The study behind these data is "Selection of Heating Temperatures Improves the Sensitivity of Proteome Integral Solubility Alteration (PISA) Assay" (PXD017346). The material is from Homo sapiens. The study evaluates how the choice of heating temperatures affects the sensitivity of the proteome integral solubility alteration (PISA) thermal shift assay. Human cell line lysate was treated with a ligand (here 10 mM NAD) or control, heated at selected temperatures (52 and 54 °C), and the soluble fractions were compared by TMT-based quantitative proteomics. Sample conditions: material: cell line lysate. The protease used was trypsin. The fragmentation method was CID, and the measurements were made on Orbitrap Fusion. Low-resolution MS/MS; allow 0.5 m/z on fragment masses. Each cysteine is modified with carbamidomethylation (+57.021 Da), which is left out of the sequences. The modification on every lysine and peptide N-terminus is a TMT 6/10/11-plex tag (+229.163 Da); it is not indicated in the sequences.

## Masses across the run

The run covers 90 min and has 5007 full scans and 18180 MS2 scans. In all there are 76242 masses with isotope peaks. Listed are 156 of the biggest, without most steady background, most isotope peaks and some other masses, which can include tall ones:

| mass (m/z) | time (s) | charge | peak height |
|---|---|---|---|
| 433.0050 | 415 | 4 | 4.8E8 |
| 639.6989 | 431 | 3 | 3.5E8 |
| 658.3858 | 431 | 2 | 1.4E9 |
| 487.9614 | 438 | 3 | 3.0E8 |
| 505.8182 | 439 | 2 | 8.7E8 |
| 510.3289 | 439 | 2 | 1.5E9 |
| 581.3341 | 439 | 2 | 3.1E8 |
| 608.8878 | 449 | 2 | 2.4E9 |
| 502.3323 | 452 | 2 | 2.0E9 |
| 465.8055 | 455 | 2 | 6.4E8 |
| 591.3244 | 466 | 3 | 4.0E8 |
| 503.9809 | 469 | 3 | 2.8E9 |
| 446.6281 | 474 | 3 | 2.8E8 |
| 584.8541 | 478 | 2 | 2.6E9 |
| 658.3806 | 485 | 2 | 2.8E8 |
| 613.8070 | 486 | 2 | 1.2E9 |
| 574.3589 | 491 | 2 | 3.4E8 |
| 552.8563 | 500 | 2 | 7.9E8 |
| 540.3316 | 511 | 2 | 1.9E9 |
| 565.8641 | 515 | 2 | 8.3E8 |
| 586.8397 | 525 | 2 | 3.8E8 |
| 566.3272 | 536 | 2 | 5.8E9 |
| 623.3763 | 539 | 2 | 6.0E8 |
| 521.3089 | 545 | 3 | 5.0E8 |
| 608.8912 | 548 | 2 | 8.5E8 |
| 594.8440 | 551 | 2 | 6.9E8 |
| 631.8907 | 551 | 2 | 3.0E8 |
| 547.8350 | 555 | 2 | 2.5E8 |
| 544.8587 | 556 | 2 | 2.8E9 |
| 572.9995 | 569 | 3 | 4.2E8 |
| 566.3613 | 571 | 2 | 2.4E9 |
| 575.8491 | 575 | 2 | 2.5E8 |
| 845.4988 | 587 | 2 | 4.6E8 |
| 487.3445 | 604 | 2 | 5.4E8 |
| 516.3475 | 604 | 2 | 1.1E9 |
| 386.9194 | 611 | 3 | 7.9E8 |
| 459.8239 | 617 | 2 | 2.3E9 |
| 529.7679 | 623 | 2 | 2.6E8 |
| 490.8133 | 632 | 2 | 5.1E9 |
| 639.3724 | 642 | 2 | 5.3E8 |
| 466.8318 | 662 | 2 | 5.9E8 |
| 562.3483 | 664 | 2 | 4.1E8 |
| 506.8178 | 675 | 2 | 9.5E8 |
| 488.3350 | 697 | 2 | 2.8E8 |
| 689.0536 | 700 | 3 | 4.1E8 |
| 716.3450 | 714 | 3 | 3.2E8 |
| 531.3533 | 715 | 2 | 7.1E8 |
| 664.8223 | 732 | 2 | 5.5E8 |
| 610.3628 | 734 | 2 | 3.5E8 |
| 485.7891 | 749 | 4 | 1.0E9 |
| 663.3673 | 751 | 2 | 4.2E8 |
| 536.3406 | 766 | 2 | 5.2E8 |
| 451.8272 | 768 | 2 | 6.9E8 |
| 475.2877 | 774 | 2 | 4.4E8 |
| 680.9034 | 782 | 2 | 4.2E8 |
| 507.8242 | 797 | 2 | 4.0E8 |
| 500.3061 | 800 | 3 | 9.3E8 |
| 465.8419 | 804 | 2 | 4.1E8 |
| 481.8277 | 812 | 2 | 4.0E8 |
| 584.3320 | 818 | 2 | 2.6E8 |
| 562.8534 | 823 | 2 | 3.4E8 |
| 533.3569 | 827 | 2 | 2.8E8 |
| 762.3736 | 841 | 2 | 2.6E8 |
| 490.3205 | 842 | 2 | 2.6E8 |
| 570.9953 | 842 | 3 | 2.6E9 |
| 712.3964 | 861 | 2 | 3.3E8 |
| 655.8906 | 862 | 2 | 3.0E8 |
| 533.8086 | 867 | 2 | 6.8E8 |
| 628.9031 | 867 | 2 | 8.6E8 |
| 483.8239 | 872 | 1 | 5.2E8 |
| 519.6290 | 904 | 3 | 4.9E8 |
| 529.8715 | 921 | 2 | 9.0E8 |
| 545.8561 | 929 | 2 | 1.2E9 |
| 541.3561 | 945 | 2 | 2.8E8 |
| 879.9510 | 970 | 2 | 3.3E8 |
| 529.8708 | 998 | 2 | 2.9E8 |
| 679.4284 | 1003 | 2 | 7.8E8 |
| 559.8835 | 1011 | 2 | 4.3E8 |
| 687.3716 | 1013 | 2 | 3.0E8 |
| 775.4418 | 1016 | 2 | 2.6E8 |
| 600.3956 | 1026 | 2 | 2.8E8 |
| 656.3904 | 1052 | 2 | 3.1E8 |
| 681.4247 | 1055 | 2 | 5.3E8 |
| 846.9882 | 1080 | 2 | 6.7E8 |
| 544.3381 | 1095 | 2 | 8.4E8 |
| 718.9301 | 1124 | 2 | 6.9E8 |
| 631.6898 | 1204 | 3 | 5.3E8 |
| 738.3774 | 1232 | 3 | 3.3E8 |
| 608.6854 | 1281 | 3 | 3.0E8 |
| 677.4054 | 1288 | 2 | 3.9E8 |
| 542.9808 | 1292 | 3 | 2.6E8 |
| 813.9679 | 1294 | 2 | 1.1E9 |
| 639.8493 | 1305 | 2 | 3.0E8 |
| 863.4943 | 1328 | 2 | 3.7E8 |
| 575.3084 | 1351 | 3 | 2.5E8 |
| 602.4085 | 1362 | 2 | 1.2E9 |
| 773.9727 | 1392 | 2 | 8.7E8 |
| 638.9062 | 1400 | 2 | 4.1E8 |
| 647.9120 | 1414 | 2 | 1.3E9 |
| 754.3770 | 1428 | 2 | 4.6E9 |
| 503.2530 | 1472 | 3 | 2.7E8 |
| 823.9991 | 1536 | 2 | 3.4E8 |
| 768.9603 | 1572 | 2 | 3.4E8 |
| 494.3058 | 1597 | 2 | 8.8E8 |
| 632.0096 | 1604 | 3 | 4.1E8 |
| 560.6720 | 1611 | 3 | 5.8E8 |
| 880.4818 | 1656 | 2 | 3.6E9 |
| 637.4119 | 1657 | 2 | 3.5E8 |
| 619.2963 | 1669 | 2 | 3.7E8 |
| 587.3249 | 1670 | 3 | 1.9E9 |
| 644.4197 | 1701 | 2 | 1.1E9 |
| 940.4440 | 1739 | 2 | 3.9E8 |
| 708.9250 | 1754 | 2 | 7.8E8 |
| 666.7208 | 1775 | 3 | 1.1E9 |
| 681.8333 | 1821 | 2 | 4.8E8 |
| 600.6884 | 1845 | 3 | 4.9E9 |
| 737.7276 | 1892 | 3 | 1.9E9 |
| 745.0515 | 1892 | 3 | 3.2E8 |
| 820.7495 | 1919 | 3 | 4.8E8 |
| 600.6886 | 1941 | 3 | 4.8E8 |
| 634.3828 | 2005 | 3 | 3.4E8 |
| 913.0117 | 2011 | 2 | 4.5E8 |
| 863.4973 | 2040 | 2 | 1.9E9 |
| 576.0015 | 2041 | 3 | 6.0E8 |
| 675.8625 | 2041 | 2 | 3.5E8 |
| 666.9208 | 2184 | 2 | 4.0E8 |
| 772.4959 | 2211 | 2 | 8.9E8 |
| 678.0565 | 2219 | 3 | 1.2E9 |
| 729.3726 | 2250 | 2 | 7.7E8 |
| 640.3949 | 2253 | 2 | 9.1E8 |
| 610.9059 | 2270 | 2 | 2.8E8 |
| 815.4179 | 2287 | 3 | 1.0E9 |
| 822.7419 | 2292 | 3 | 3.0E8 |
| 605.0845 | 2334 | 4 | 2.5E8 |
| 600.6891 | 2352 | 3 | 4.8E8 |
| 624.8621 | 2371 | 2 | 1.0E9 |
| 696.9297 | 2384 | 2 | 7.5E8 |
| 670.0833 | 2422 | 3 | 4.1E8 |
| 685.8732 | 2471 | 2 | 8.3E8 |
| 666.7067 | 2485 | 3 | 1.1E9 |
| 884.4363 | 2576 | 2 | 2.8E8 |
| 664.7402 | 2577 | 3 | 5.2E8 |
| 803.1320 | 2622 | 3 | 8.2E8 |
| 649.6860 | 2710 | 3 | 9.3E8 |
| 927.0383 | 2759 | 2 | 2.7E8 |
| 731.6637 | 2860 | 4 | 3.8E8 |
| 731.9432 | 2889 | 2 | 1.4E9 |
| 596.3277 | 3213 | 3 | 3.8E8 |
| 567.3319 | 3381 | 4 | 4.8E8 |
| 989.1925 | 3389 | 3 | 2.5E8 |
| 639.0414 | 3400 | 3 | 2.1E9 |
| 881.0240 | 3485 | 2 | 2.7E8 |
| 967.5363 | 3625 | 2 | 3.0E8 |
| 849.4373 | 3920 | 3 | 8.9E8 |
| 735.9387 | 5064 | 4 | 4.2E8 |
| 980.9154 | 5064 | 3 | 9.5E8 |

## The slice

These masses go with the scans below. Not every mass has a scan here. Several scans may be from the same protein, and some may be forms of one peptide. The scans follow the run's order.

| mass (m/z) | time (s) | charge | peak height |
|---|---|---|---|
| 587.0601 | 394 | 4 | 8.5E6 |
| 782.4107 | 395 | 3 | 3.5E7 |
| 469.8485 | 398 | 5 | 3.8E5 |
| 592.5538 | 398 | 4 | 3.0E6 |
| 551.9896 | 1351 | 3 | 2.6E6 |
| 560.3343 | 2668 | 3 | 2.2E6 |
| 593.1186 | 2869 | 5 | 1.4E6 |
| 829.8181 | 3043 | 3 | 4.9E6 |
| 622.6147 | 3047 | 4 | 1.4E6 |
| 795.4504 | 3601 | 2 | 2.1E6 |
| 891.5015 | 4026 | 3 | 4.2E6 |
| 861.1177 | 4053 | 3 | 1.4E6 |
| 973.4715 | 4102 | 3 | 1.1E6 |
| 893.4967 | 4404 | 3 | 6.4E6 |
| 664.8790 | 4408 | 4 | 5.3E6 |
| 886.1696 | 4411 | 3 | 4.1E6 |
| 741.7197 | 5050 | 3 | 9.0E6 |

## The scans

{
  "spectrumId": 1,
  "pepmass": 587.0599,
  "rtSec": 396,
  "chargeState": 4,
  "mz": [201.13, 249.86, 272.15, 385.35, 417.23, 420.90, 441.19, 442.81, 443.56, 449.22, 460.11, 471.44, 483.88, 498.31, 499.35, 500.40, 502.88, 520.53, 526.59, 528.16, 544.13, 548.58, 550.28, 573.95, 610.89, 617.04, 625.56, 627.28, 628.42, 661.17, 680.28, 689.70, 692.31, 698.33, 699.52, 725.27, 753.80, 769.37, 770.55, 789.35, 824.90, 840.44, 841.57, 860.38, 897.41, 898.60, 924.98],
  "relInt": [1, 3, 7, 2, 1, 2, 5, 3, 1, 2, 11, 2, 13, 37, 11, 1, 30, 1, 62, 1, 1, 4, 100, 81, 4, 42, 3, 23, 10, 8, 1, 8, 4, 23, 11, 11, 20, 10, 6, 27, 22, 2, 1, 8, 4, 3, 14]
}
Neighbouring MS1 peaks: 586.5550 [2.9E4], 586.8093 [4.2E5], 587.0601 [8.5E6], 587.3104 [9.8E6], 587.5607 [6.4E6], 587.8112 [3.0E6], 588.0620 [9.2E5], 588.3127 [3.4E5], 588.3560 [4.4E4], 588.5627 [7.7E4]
Leading candidate: LRGDAAAGPGPGAGAGAAAEPEPR, secure, 99%
Protein: Nucleoredoxin (NXN, Q6DKJ4)
Peaks accounted for:
  272.15 y2
  498.31 y4
  249.86 y4++
  627.28 y5
  698.33 y6
  769.37 y7
  840.44 y8
  897.41 y9
  442.81 b7++
  661.17 b13++
  689.70 b14++
  753.80 b16++
  789.35 b17++
  824.90 b18++
  860.38 b19++
  924.98 b20++
  725.27 b15++ or b5-NH3
  628.42 y5 isotope
  699.52 y6 isotope
  770.55 y7 isotope
  841.57 y8 isotope

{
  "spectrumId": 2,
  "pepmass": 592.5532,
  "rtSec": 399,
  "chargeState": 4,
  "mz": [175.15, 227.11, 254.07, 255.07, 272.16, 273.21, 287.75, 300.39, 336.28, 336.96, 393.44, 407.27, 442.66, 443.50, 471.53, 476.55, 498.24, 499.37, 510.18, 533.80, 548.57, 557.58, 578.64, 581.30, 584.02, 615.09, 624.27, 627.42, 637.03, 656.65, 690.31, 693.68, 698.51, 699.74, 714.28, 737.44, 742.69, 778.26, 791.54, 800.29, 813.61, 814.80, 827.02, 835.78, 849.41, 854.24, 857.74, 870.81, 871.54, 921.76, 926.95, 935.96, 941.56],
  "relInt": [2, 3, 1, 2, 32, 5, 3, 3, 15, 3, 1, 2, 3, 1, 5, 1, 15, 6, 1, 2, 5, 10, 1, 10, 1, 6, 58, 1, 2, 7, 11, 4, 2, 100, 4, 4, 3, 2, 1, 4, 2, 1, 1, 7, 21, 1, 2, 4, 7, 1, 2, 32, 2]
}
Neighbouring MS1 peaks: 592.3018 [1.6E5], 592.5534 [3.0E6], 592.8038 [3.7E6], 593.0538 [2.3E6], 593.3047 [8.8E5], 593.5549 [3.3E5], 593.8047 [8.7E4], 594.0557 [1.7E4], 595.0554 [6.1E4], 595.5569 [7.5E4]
Leading candidate: not identified

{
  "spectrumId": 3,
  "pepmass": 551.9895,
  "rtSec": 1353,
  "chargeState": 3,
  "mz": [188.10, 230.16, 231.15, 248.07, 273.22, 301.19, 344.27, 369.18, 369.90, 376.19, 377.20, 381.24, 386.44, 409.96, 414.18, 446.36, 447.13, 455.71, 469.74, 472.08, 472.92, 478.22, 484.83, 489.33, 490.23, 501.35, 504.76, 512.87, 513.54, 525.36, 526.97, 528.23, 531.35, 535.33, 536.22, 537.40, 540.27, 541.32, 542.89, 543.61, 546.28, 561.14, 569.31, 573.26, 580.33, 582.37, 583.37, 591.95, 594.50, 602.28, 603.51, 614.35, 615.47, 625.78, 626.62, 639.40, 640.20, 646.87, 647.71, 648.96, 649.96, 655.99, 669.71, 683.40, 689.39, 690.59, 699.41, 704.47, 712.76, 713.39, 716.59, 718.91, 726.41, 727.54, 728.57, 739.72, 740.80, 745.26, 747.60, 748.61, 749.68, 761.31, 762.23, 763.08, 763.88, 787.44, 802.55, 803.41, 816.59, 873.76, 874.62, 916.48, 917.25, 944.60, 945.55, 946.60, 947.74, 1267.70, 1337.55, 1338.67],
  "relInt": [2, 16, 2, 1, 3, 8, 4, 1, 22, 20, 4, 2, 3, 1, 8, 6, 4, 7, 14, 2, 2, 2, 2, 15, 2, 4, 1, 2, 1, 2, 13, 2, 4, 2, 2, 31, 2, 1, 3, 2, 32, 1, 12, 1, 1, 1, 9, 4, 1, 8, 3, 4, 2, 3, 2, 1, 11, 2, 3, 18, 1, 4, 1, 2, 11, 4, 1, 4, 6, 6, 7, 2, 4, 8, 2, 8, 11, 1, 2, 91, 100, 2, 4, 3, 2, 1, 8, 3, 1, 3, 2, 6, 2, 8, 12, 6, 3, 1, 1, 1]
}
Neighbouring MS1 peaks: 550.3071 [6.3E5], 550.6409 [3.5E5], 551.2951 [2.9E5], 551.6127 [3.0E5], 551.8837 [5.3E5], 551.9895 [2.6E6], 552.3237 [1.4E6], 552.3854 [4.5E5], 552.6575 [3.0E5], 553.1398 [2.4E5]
Leading candidate: no peptide assigned

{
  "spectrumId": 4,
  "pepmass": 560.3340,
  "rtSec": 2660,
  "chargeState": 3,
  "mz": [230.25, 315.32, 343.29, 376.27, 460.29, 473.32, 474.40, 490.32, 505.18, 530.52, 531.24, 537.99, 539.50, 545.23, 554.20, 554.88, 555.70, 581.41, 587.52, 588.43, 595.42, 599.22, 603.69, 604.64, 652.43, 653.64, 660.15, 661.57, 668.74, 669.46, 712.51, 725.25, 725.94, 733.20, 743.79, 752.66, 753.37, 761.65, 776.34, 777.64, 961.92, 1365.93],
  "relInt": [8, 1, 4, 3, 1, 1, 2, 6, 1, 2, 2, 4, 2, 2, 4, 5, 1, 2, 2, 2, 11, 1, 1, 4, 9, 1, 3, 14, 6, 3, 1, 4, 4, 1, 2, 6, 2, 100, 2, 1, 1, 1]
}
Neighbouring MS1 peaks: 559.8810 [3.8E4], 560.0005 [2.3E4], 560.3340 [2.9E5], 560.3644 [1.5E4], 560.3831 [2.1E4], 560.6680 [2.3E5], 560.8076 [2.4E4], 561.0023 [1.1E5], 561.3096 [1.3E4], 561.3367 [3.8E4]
Leading candidate: LQQIAAALENK + a sodium ion in place of a proton (+21.982 Da) (site open), probable, 90%
Protein: Plexin-B2 (PLXNB2, O15031)
Peaks accounted for:
  376.27 y1
  490.32 y2
  668.74 y10++
  343.29 b1
  595.42 b9++
  652.43 b10++

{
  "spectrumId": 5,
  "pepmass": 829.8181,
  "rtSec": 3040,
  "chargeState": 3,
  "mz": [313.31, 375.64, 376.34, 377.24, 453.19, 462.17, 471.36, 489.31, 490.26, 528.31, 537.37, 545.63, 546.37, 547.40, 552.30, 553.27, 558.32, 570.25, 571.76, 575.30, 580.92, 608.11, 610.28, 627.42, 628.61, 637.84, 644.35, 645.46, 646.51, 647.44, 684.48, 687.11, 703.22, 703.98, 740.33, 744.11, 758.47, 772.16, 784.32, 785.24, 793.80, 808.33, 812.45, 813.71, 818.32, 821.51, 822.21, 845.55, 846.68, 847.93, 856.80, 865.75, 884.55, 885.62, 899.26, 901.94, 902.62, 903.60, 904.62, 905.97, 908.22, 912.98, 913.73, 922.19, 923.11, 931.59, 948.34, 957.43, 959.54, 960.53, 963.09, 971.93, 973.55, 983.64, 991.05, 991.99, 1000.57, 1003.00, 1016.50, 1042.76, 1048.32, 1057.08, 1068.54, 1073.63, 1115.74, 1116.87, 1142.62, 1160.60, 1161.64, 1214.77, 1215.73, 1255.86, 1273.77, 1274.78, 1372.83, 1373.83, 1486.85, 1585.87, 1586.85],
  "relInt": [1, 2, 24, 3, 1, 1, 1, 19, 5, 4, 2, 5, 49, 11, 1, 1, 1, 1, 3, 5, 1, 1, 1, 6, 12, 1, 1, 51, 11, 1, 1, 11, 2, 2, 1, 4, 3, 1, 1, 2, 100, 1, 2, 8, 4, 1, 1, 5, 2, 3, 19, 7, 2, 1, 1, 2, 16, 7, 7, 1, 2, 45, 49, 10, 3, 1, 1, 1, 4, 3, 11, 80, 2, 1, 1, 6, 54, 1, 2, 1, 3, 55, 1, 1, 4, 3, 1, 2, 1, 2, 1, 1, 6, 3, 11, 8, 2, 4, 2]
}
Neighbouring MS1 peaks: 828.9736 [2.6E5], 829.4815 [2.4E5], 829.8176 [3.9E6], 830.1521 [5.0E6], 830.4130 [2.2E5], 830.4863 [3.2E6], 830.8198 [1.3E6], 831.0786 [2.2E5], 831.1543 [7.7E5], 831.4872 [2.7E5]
Leading candidate: TMIQQQGGSIVNVGSIVGLK, secure, 99%
Protein: 3-oxoacyl-[acyl-carrier-protein] reductase (CBR4, Q8N4T8)
Peaks accounted for:
  376.34 y1
  489.31 y2
  546.37 y3
  645.46 y4
  758.47 y5
  845.55 y6
  902.62 y7
  1115.74 y9
  1214.77 y10
  575.30 b3
  959.54 b6
  1160.60 b9
  1273.77 b10
  1372.83 b11
  687.11 b11++
  1486.85 b12
  744.11 b12++
  1585.87 b13
  793.80 b13++
  922.19 b16++
  971.93 b17++
  1057.08 b19++
  627.42 y4-H2O
  628.61 b10-H2O++
  856.80 b15-H2O++
  912.98 b16-H2O++
  377.24 y1 isotope
  490.26 y2 isotope
  646.51 y4 isotope
  846.68 y6 isotope
  903.60 y7 isotope
  960.53 b6 isotope
  1116.87 y9 isotope
  1161.64 b9 isotope
  1215.73 y10 isotope
  1274.78 b10 isotope
  1373.83 b11 isotope
  1586.85 b13 isotope

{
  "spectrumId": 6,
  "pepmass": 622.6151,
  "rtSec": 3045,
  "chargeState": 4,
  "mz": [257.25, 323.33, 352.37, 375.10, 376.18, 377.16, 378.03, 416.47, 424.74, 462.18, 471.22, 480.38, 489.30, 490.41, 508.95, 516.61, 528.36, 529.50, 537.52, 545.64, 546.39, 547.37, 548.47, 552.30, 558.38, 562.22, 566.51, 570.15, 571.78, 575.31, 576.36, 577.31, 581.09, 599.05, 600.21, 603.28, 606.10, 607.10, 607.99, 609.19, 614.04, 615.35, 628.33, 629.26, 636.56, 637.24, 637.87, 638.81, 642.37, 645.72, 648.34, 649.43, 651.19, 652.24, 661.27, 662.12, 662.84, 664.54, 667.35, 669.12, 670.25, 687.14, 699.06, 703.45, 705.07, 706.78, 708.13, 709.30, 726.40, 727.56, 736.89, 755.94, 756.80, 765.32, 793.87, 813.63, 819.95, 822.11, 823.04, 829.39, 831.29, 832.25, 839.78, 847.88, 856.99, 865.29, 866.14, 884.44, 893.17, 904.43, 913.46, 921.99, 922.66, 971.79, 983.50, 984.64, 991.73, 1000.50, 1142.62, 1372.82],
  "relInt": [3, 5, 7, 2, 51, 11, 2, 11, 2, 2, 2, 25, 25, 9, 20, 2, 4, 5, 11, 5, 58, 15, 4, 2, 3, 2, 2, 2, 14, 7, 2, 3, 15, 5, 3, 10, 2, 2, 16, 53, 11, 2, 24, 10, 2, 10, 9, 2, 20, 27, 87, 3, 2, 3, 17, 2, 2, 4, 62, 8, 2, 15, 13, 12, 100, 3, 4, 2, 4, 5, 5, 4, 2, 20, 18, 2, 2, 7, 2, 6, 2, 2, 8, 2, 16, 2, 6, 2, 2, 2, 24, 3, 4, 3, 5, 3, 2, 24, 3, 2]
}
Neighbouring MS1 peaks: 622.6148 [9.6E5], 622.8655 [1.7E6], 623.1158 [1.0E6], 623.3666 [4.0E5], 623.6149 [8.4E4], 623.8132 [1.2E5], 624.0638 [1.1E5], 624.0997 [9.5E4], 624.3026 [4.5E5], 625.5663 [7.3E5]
Same neutral mass as scan 5, in a different charge state and at about the same time. Recurring here: that scan's b11, b11++, b13++, b16++, b17++, y1, y2 and y3.
Leading candidate: TMIQQQGGSIVNVGSIVGLK, secure, 99%
Protein: 3-oxoacyl-[acyl-carrier-protein] reductase (CBR4, Q8N4T8)
Peaks accounted for:
  376.18 y1
  489.30 y2
  546.39 y3
  323.33 y4++
  607.99 y10++
  664.54 y11++
  708.13 y12++
  765.32 y14++
  575.31 b3
  703.45 b4
  416.47 b5++
  480.38 b6++
  508.95 b7++
  537.52 b8++
  581.09 b9++
  637.24 b10++
  1372.82 b11
  687.14 b11++
  793.87 b13++
  822.11 b14++
  921.99 b16++
  971.79 b17++
  1000.50 b18++
  528.36 y3-H2O
  699.06 y12-H2O++
  1142.62 b9-H2O
  628.33 b10-H2O++ or y4-NH3
  377.16 y1 isotope
  490.41 y2 isotope
  576.36 b3 isotope

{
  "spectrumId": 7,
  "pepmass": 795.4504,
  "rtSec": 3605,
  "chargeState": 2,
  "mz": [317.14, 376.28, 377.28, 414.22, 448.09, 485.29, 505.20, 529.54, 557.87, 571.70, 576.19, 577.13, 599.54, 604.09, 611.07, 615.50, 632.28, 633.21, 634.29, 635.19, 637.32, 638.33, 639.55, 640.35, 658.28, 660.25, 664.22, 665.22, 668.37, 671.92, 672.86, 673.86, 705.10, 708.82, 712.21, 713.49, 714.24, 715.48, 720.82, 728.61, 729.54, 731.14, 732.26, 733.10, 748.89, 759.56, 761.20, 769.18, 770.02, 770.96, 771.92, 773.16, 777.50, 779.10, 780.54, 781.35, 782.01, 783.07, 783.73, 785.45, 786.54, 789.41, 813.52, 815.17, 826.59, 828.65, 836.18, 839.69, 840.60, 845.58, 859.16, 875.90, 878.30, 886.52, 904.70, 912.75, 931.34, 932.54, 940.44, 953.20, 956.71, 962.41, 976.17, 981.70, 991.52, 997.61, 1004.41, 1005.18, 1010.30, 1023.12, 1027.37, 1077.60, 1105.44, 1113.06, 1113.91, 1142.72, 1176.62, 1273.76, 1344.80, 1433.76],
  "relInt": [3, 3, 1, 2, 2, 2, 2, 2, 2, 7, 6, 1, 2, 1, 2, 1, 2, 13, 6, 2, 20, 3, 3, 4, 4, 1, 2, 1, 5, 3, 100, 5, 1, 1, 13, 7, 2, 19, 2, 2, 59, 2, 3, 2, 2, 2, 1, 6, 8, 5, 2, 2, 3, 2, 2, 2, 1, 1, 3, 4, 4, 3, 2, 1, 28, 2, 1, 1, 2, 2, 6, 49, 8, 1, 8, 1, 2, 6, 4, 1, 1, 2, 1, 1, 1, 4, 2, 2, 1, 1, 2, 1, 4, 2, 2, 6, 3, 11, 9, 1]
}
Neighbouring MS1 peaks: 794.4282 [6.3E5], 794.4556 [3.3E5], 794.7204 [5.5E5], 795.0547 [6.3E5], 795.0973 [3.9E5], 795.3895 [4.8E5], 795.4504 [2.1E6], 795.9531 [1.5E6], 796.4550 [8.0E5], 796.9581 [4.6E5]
Leading candidate: AIANLYGPLMALN, secure, 99%
Protein: Ran GTPase-activating protein 1 (RANGAP1, P46060)
Peaks accounted for:
  317.14 y3
  448.09 y4
  658.28 y6
  715.48 y7
  878.30 y8
  1176.62 y11
  599.54 b4
  712.21 b5
  875.90 b6
  932.54 b7
  1142.72 b9
  1273.76 b10
  1344.80 b11
  640.35 y6-H2O
  904.70 a7
  786.54 parent-H2O++

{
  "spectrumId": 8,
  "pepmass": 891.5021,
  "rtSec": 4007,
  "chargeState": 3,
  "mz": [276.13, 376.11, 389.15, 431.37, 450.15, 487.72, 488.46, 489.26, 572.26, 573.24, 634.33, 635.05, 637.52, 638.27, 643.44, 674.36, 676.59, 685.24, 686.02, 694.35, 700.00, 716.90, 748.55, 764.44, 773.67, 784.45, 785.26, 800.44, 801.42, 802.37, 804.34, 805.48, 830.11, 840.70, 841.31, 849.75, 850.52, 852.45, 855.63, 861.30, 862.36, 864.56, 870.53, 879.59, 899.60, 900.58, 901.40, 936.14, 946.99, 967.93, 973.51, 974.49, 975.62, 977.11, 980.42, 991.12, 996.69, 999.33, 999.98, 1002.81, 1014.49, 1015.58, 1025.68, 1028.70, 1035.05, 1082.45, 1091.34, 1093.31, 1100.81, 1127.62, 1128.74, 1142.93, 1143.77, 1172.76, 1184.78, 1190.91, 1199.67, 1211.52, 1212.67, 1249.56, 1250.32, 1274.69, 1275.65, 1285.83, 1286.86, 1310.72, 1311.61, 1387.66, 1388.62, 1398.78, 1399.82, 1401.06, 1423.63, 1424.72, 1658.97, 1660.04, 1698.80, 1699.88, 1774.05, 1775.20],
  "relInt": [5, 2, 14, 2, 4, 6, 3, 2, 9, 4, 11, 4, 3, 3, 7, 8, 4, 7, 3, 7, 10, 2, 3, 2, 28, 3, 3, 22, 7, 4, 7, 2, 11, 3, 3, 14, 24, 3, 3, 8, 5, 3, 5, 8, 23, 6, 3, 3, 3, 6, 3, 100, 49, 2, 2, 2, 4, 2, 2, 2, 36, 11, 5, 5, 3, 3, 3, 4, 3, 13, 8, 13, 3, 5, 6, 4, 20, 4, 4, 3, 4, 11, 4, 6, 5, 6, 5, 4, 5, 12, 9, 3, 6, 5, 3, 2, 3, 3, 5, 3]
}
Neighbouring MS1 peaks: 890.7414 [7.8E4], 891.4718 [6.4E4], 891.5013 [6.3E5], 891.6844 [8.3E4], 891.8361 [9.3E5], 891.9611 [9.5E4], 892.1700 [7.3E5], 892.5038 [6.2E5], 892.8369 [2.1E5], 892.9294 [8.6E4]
Leading candidate: LYGIQGIPTLIM(ox)LDPQGEVITR, secure, 99%
Protein: Nucleoredoxin (NXN, Q6DKJ4)
Peaks accounted for:
  276.13 y2
  389.15 y3
  674.36 y6
  899.60 y8
  1014.49 y9
  1127.62 y10
  1274.69 y11
  1387.66 y12
  694.35 y12++
  1698.80 y15
  849.75 y15++
  676.59 b4
  804.34 b5
  974.49 b7
  1172.76 b9
  1285.83 b10
  1398.78 b11
  700.00 b11++
  773.67 b12++
  1658.97 b13
  830.11 b13++
  1774.05 b14
  936.14 b15++
  1142.93 b19++
  784.45 y7-H2O
  805.48 b5 isotope
  900.58 y8 isotope
  975.62 b7 isotope
  1015.58 y9 isotope
  1128.74 y10 isotope
  1275.65 y11 isotope
  1286.86 b10 isotope
  1399.82 b11 isotope
  1660.04 b13 isotope
  1699.88 y15 isotope
  1775.20 b14 isotope

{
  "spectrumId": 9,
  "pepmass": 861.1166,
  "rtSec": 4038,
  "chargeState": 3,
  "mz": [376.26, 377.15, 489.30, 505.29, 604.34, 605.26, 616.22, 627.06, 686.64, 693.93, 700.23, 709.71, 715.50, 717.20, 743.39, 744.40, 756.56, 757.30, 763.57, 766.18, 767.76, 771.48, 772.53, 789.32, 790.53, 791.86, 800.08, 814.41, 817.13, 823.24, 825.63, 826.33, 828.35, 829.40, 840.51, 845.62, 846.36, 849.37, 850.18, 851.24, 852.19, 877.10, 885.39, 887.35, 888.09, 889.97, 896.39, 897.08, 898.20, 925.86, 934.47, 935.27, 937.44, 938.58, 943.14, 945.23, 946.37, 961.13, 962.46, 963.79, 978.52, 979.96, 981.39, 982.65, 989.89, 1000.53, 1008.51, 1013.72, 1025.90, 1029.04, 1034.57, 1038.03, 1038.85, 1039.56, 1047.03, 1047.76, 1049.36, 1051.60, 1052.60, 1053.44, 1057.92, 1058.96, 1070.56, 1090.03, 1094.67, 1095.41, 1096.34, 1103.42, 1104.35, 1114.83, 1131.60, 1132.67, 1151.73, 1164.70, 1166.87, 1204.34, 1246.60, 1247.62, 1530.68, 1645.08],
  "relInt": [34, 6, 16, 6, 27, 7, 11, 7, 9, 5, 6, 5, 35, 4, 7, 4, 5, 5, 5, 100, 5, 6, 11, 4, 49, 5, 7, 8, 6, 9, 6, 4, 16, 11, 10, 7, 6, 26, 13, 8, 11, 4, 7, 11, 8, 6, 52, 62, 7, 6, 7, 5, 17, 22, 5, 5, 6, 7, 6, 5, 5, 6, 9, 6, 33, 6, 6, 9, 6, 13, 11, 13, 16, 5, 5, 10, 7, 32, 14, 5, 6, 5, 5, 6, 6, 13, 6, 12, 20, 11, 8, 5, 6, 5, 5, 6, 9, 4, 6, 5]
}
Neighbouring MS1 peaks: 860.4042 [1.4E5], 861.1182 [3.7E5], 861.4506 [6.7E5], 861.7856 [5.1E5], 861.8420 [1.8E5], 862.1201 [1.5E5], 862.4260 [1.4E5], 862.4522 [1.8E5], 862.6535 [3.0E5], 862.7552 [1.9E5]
Leading candidate: GDTLVLGDMDGNLNFWDLK, secure, 99%
Protein: WD repeat-containing protein 11 (WDR11, Q9BZH6)
Peaks accounted for:
  376.26 y1
  489.30 y2
  604.34 y3
  790.53 y4
  937.44 y5
  1051.60 y6
  1164.70 y7
  849.37 y12++
  616.22 b4
  715.50 b5
  828.35 b6
  885.39 b7
  1000.53 b8
  1131.60 b9
  1246.60 b10
  1530.68 b13
  766.18 b13++
  823.24 b14++
  896.39 b15++
  989.89 b16++
  1047.03 b17++
  1103.42 b18++
  772.53 y4-H2O
  1034.57 y6-NH3
  887.35 b15-H2O++
  1038.03 b17-H2O++
  377.15 y1 isotope
  605.26 y3 isotope
  1052.60 y6 isotope
  1132.67 b9 isotope
  1247.62 b10 isotope

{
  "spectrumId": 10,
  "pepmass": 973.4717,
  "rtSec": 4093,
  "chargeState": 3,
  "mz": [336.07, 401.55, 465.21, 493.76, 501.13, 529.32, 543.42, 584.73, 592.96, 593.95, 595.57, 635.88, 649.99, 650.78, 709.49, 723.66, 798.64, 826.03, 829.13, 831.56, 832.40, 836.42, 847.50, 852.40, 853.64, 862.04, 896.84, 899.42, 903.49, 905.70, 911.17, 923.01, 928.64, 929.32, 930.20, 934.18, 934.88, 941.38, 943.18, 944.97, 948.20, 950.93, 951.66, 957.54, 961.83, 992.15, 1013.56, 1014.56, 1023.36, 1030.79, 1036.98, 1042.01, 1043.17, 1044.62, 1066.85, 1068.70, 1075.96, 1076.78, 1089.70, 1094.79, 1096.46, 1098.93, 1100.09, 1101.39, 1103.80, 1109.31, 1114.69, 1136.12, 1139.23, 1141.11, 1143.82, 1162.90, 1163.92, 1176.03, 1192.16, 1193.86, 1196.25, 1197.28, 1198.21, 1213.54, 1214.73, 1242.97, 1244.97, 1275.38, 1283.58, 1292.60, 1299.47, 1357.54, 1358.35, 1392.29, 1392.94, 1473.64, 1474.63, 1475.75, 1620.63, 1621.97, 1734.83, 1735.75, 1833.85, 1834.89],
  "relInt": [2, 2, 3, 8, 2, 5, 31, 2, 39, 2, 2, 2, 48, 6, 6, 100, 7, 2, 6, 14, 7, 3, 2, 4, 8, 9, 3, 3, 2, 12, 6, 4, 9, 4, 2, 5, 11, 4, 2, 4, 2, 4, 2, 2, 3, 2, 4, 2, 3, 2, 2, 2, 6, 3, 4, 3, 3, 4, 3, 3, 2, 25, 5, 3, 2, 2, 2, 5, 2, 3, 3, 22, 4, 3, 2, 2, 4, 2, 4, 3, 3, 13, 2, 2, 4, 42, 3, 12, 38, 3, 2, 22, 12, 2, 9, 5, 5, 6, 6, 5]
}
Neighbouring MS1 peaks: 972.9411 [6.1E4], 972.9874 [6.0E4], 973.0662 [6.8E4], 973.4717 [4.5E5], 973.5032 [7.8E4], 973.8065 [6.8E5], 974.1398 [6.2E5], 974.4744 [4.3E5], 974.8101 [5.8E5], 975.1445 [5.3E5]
Leading candidate: RDTAQQGVVNFPYDDFIQCVMSV, secure, 99%
Protein: Sorcin (SRI, P30626)
Peaks accounted for:
  595.57 y5
  836.42 y7
  1213.54 y10
  1473.64 y12
  1620.63 y13
  1734.83 y14
  1833.85 y15
  493.76 b7++
  543.42 b8++
  592.96 b9++
  649.99 b10++
  853.64 b13++
  911.17 b14++
  1098.93 b17++
  1162.90 b18++
  1242.97 b19++
  1292.60 b20++
  1357.54 b21++
  1068.70 b8-NH3
  723.66 b11++ or y6
  1214.73 y10 isotope
  1474.63 y12 isotope
  1735.75 y14 isotope
  1834.89 y15 isotope

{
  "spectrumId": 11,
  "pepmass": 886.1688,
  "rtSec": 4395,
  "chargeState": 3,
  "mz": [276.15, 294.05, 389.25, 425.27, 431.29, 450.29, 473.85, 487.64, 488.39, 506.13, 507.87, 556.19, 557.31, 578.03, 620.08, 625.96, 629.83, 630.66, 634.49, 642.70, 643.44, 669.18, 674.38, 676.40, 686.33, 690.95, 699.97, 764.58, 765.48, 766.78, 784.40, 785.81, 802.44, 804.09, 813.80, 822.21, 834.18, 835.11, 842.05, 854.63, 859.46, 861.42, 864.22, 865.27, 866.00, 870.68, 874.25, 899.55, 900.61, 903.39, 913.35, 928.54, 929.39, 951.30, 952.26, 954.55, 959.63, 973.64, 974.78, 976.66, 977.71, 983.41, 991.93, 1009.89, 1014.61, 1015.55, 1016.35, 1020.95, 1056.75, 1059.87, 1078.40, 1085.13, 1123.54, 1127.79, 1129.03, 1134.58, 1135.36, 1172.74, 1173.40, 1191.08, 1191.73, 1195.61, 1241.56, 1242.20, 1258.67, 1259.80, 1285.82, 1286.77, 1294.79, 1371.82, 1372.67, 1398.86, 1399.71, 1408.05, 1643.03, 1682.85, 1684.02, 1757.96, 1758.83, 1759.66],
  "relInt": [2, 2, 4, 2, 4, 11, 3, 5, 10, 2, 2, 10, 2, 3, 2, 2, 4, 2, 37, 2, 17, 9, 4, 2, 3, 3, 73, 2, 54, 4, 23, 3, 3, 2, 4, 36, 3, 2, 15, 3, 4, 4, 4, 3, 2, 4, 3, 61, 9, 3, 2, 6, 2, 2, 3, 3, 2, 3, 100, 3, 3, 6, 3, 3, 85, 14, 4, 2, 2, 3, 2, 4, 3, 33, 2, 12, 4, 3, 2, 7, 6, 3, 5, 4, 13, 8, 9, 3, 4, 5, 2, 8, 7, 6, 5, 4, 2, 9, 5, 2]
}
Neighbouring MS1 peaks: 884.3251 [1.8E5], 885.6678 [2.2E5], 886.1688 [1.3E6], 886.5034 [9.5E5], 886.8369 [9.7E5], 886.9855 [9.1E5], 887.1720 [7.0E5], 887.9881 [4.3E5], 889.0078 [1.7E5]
Compared with scan 8, this peptide measures about 16.00 Da lighter. Recurring here: that scan's b11, b11++, y2, y3, y6, y8, y9 and y10. Moved by the same mass, divided by the ion's charge: that scan's b12++ to 765.48, b13 to 1643.03, b13++ to 822.21, b14 to 1757.96, b19++ to 1134.58.
Leading candidate: LYGIQGIPTLIMLDPQGEVITR, secure, 99%
Protein: Nucleoredoxin (NXN, Q6DKJ4)
Peaks accounted for:
  276.15 y2
  389.25 y3
  488.39 y4
  674.38 y6
  802.44 y7
  899.55 y8
  450.29 y8++
  1014.61 y9
  507.87 y9++
  1127.79 y10
  1258.67 y11
  629.83 y11++
  1371.82 y12
  686.33 y12++
  842.05 y15++
  676.40 b4
  974.78 b7
  1172.74 b9
  1285.82 b10
  643.44 b10++
  1398.86 b11
  699.97 b11++
  765.48 b12++
  1643.03 b13
  822.21 b13++
  1757.96 b14
  1085.13 b18++
  1134.58 b19++
  784.40 y7-H2O or y14-H2O++
  900.61 y8 isotope
  1015.55 y9 isotope
  1259.80 y11 isotope
  1286.77 b10 isotope
  1372.67 y12 isotope
  1399.71 b11 isotope
  1758.83 b14 isotope

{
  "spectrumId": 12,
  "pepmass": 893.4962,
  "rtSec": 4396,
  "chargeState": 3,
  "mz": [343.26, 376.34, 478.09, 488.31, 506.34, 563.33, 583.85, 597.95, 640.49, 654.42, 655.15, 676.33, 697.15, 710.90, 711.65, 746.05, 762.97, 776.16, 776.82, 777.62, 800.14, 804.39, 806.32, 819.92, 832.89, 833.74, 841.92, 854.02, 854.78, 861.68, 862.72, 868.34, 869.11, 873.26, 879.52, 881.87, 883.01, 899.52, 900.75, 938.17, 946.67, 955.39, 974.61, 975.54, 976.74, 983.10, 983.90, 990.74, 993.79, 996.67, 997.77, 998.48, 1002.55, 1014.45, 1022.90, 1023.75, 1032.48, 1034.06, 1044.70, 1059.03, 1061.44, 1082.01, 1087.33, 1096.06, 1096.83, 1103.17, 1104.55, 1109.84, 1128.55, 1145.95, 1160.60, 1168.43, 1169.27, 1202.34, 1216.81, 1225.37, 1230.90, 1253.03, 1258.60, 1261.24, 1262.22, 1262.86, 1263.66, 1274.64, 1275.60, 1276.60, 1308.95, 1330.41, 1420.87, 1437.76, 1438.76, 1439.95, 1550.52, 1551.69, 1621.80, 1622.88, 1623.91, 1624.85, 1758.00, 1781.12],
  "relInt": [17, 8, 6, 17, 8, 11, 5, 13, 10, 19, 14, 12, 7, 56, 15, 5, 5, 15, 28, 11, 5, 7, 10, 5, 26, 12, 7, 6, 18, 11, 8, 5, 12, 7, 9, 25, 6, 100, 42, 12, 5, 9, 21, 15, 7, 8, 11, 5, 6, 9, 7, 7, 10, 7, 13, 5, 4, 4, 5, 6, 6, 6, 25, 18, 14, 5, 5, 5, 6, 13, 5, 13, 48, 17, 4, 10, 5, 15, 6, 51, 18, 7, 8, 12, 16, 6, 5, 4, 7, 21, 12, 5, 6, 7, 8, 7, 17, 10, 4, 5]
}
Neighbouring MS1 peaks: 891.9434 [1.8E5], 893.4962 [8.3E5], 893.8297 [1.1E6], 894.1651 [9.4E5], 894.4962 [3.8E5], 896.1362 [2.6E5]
Leading candidate: none found

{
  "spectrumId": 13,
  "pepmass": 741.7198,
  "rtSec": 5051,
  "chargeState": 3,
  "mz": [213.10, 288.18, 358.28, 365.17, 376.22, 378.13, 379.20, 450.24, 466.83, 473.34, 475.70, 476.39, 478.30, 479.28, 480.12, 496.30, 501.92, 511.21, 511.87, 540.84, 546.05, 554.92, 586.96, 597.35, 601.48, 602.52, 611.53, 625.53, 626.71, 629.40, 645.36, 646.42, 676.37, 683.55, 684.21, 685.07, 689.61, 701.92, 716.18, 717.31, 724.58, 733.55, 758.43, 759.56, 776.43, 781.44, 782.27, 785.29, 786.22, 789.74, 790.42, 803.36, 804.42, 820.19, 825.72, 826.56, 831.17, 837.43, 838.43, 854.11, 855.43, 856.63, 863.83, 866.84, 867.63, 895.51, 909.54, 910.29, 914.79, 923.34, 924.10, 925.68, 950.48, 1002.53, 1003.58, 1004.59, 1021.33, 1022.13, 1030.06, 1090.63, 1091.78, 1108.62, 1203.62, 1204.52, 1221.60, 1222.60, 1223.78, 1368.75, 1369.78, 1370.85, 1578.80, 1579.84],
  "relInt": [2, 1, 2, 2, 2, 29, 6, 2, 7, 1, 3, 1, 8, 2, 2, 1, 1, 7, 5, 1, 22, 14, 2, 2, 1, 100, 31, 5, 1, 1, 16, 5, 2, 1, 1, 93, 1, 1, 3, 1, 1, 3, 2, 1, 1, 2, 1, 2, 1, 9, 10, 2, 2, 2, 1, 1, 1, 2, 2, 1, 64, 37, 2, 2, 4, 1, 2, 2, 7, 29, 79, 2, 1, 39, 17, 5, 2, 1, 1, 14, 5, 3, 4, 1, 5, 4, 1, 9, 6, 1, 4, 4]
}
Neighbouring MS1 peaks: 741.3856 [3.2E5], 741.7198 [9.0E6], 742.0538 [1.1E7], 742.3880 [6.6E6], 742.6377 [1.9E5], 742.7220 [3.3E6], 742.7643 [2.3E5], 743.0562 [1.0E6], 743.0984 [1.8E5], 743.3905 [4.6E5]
Leading candidate: EEVESFASLFPLPGLPDF, secure, 99%
Protein: Serine hydroxymethyltransferase, cytosolic (SHMT1, P34896)
Peaks accounted for:
  378.13 y3
  645.36 y6
  855.43 y8
  1002.53 y9
  475.70 b6++
  511.21 b7++
  1108.62 b8
  554.92 b8++
  1221.60 b9
  611.53 b9++
  1368.75 b10
  685.07 b10++
  733.55 b11++
  1578.80 b12
  789.74 b12++
  866.84 b14++
  923.34 b15++
  837.43 y8-H2O
  1090.63 b8-H2O
  1203.62 b9-H2O
  602.52 b9-H2O++
  379.20 y3 isotope
  646.42 y6 isotope
  838.43 y8-H2O isotope
  1003.58 y9 isotope
  1091.78 b8-H2O isotope
  1204.52 b9-H2O isotope
  1222.60 b9 isotope
  1369.78 b10 isotope
  1579.84 b12 isotope

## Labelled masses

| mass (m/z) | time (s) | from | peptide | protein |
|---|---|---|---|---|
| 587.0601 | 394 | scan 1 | LRGDAAAGPGPGAGAGAAAEPEPR | NXN |
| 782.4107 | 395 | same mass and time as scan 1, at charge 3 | LRGDAAAGPGPGAGAGAAAEPEPR | NXN |
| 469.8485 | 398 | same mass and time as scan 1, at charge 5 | LRGDAAAGPGPGAGAGAAAEPEPR | NXN |
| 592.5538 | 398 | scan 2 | no label | - |
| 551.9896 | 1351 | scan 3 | no label | - |
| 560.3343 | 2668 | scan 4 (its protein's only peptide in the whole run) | LQQIAAALENK with a sodium ion in place of a proton (+21.982 Da) (unlocalised) | PLXNB2 (rests on one peptide) |
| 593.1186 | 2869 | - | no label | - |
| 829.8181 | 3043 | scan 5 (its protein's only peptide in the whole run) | TMIQQQGGSIVNVGSIVGLK | CBR4 (rests on one peptide) |
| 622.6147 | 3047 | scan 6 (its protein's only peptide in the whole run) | TMIQQQGGSIVNVGSIVGLK | CBR4 (rests on one peptide) |
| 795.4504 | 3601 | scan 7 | AIANLYGPLMALN | RANGAP1 |
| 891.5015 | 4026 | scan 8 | LYGIQGIPTLIM(ox)LDPQGEVITR | NXN |
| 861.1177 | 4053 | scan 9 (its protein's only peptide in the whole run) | GDTLVLGDMDGNLNFWDLK | WDR11 (rests on one peptide) |
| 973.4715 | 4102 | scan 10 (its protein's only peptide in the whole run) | RDTAQQGVVNFPYDDFIQCVMSV | SRI (rests on one peptide) |
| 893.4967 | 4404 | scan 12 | no label | - |
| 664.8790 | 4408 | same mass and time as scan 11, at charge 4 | LYGIQGIPTLIMLDPQGEVITR | NXN |
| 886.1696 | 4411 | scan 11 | LYGIQGIPTLIMLDPQGEVITR | NXN |
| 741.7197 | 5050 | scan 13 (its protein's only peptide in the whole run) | EEVESFASLFPLPGLPDF | SHMT1 (rests on one peptide) |

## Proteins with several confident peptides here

- Scans 1, 8 and 11: 2 peptides of Nucleoredoxin (NXN, Q6DKJ4). These scans cover residues 60-83 and 269-290 of its 435 residues.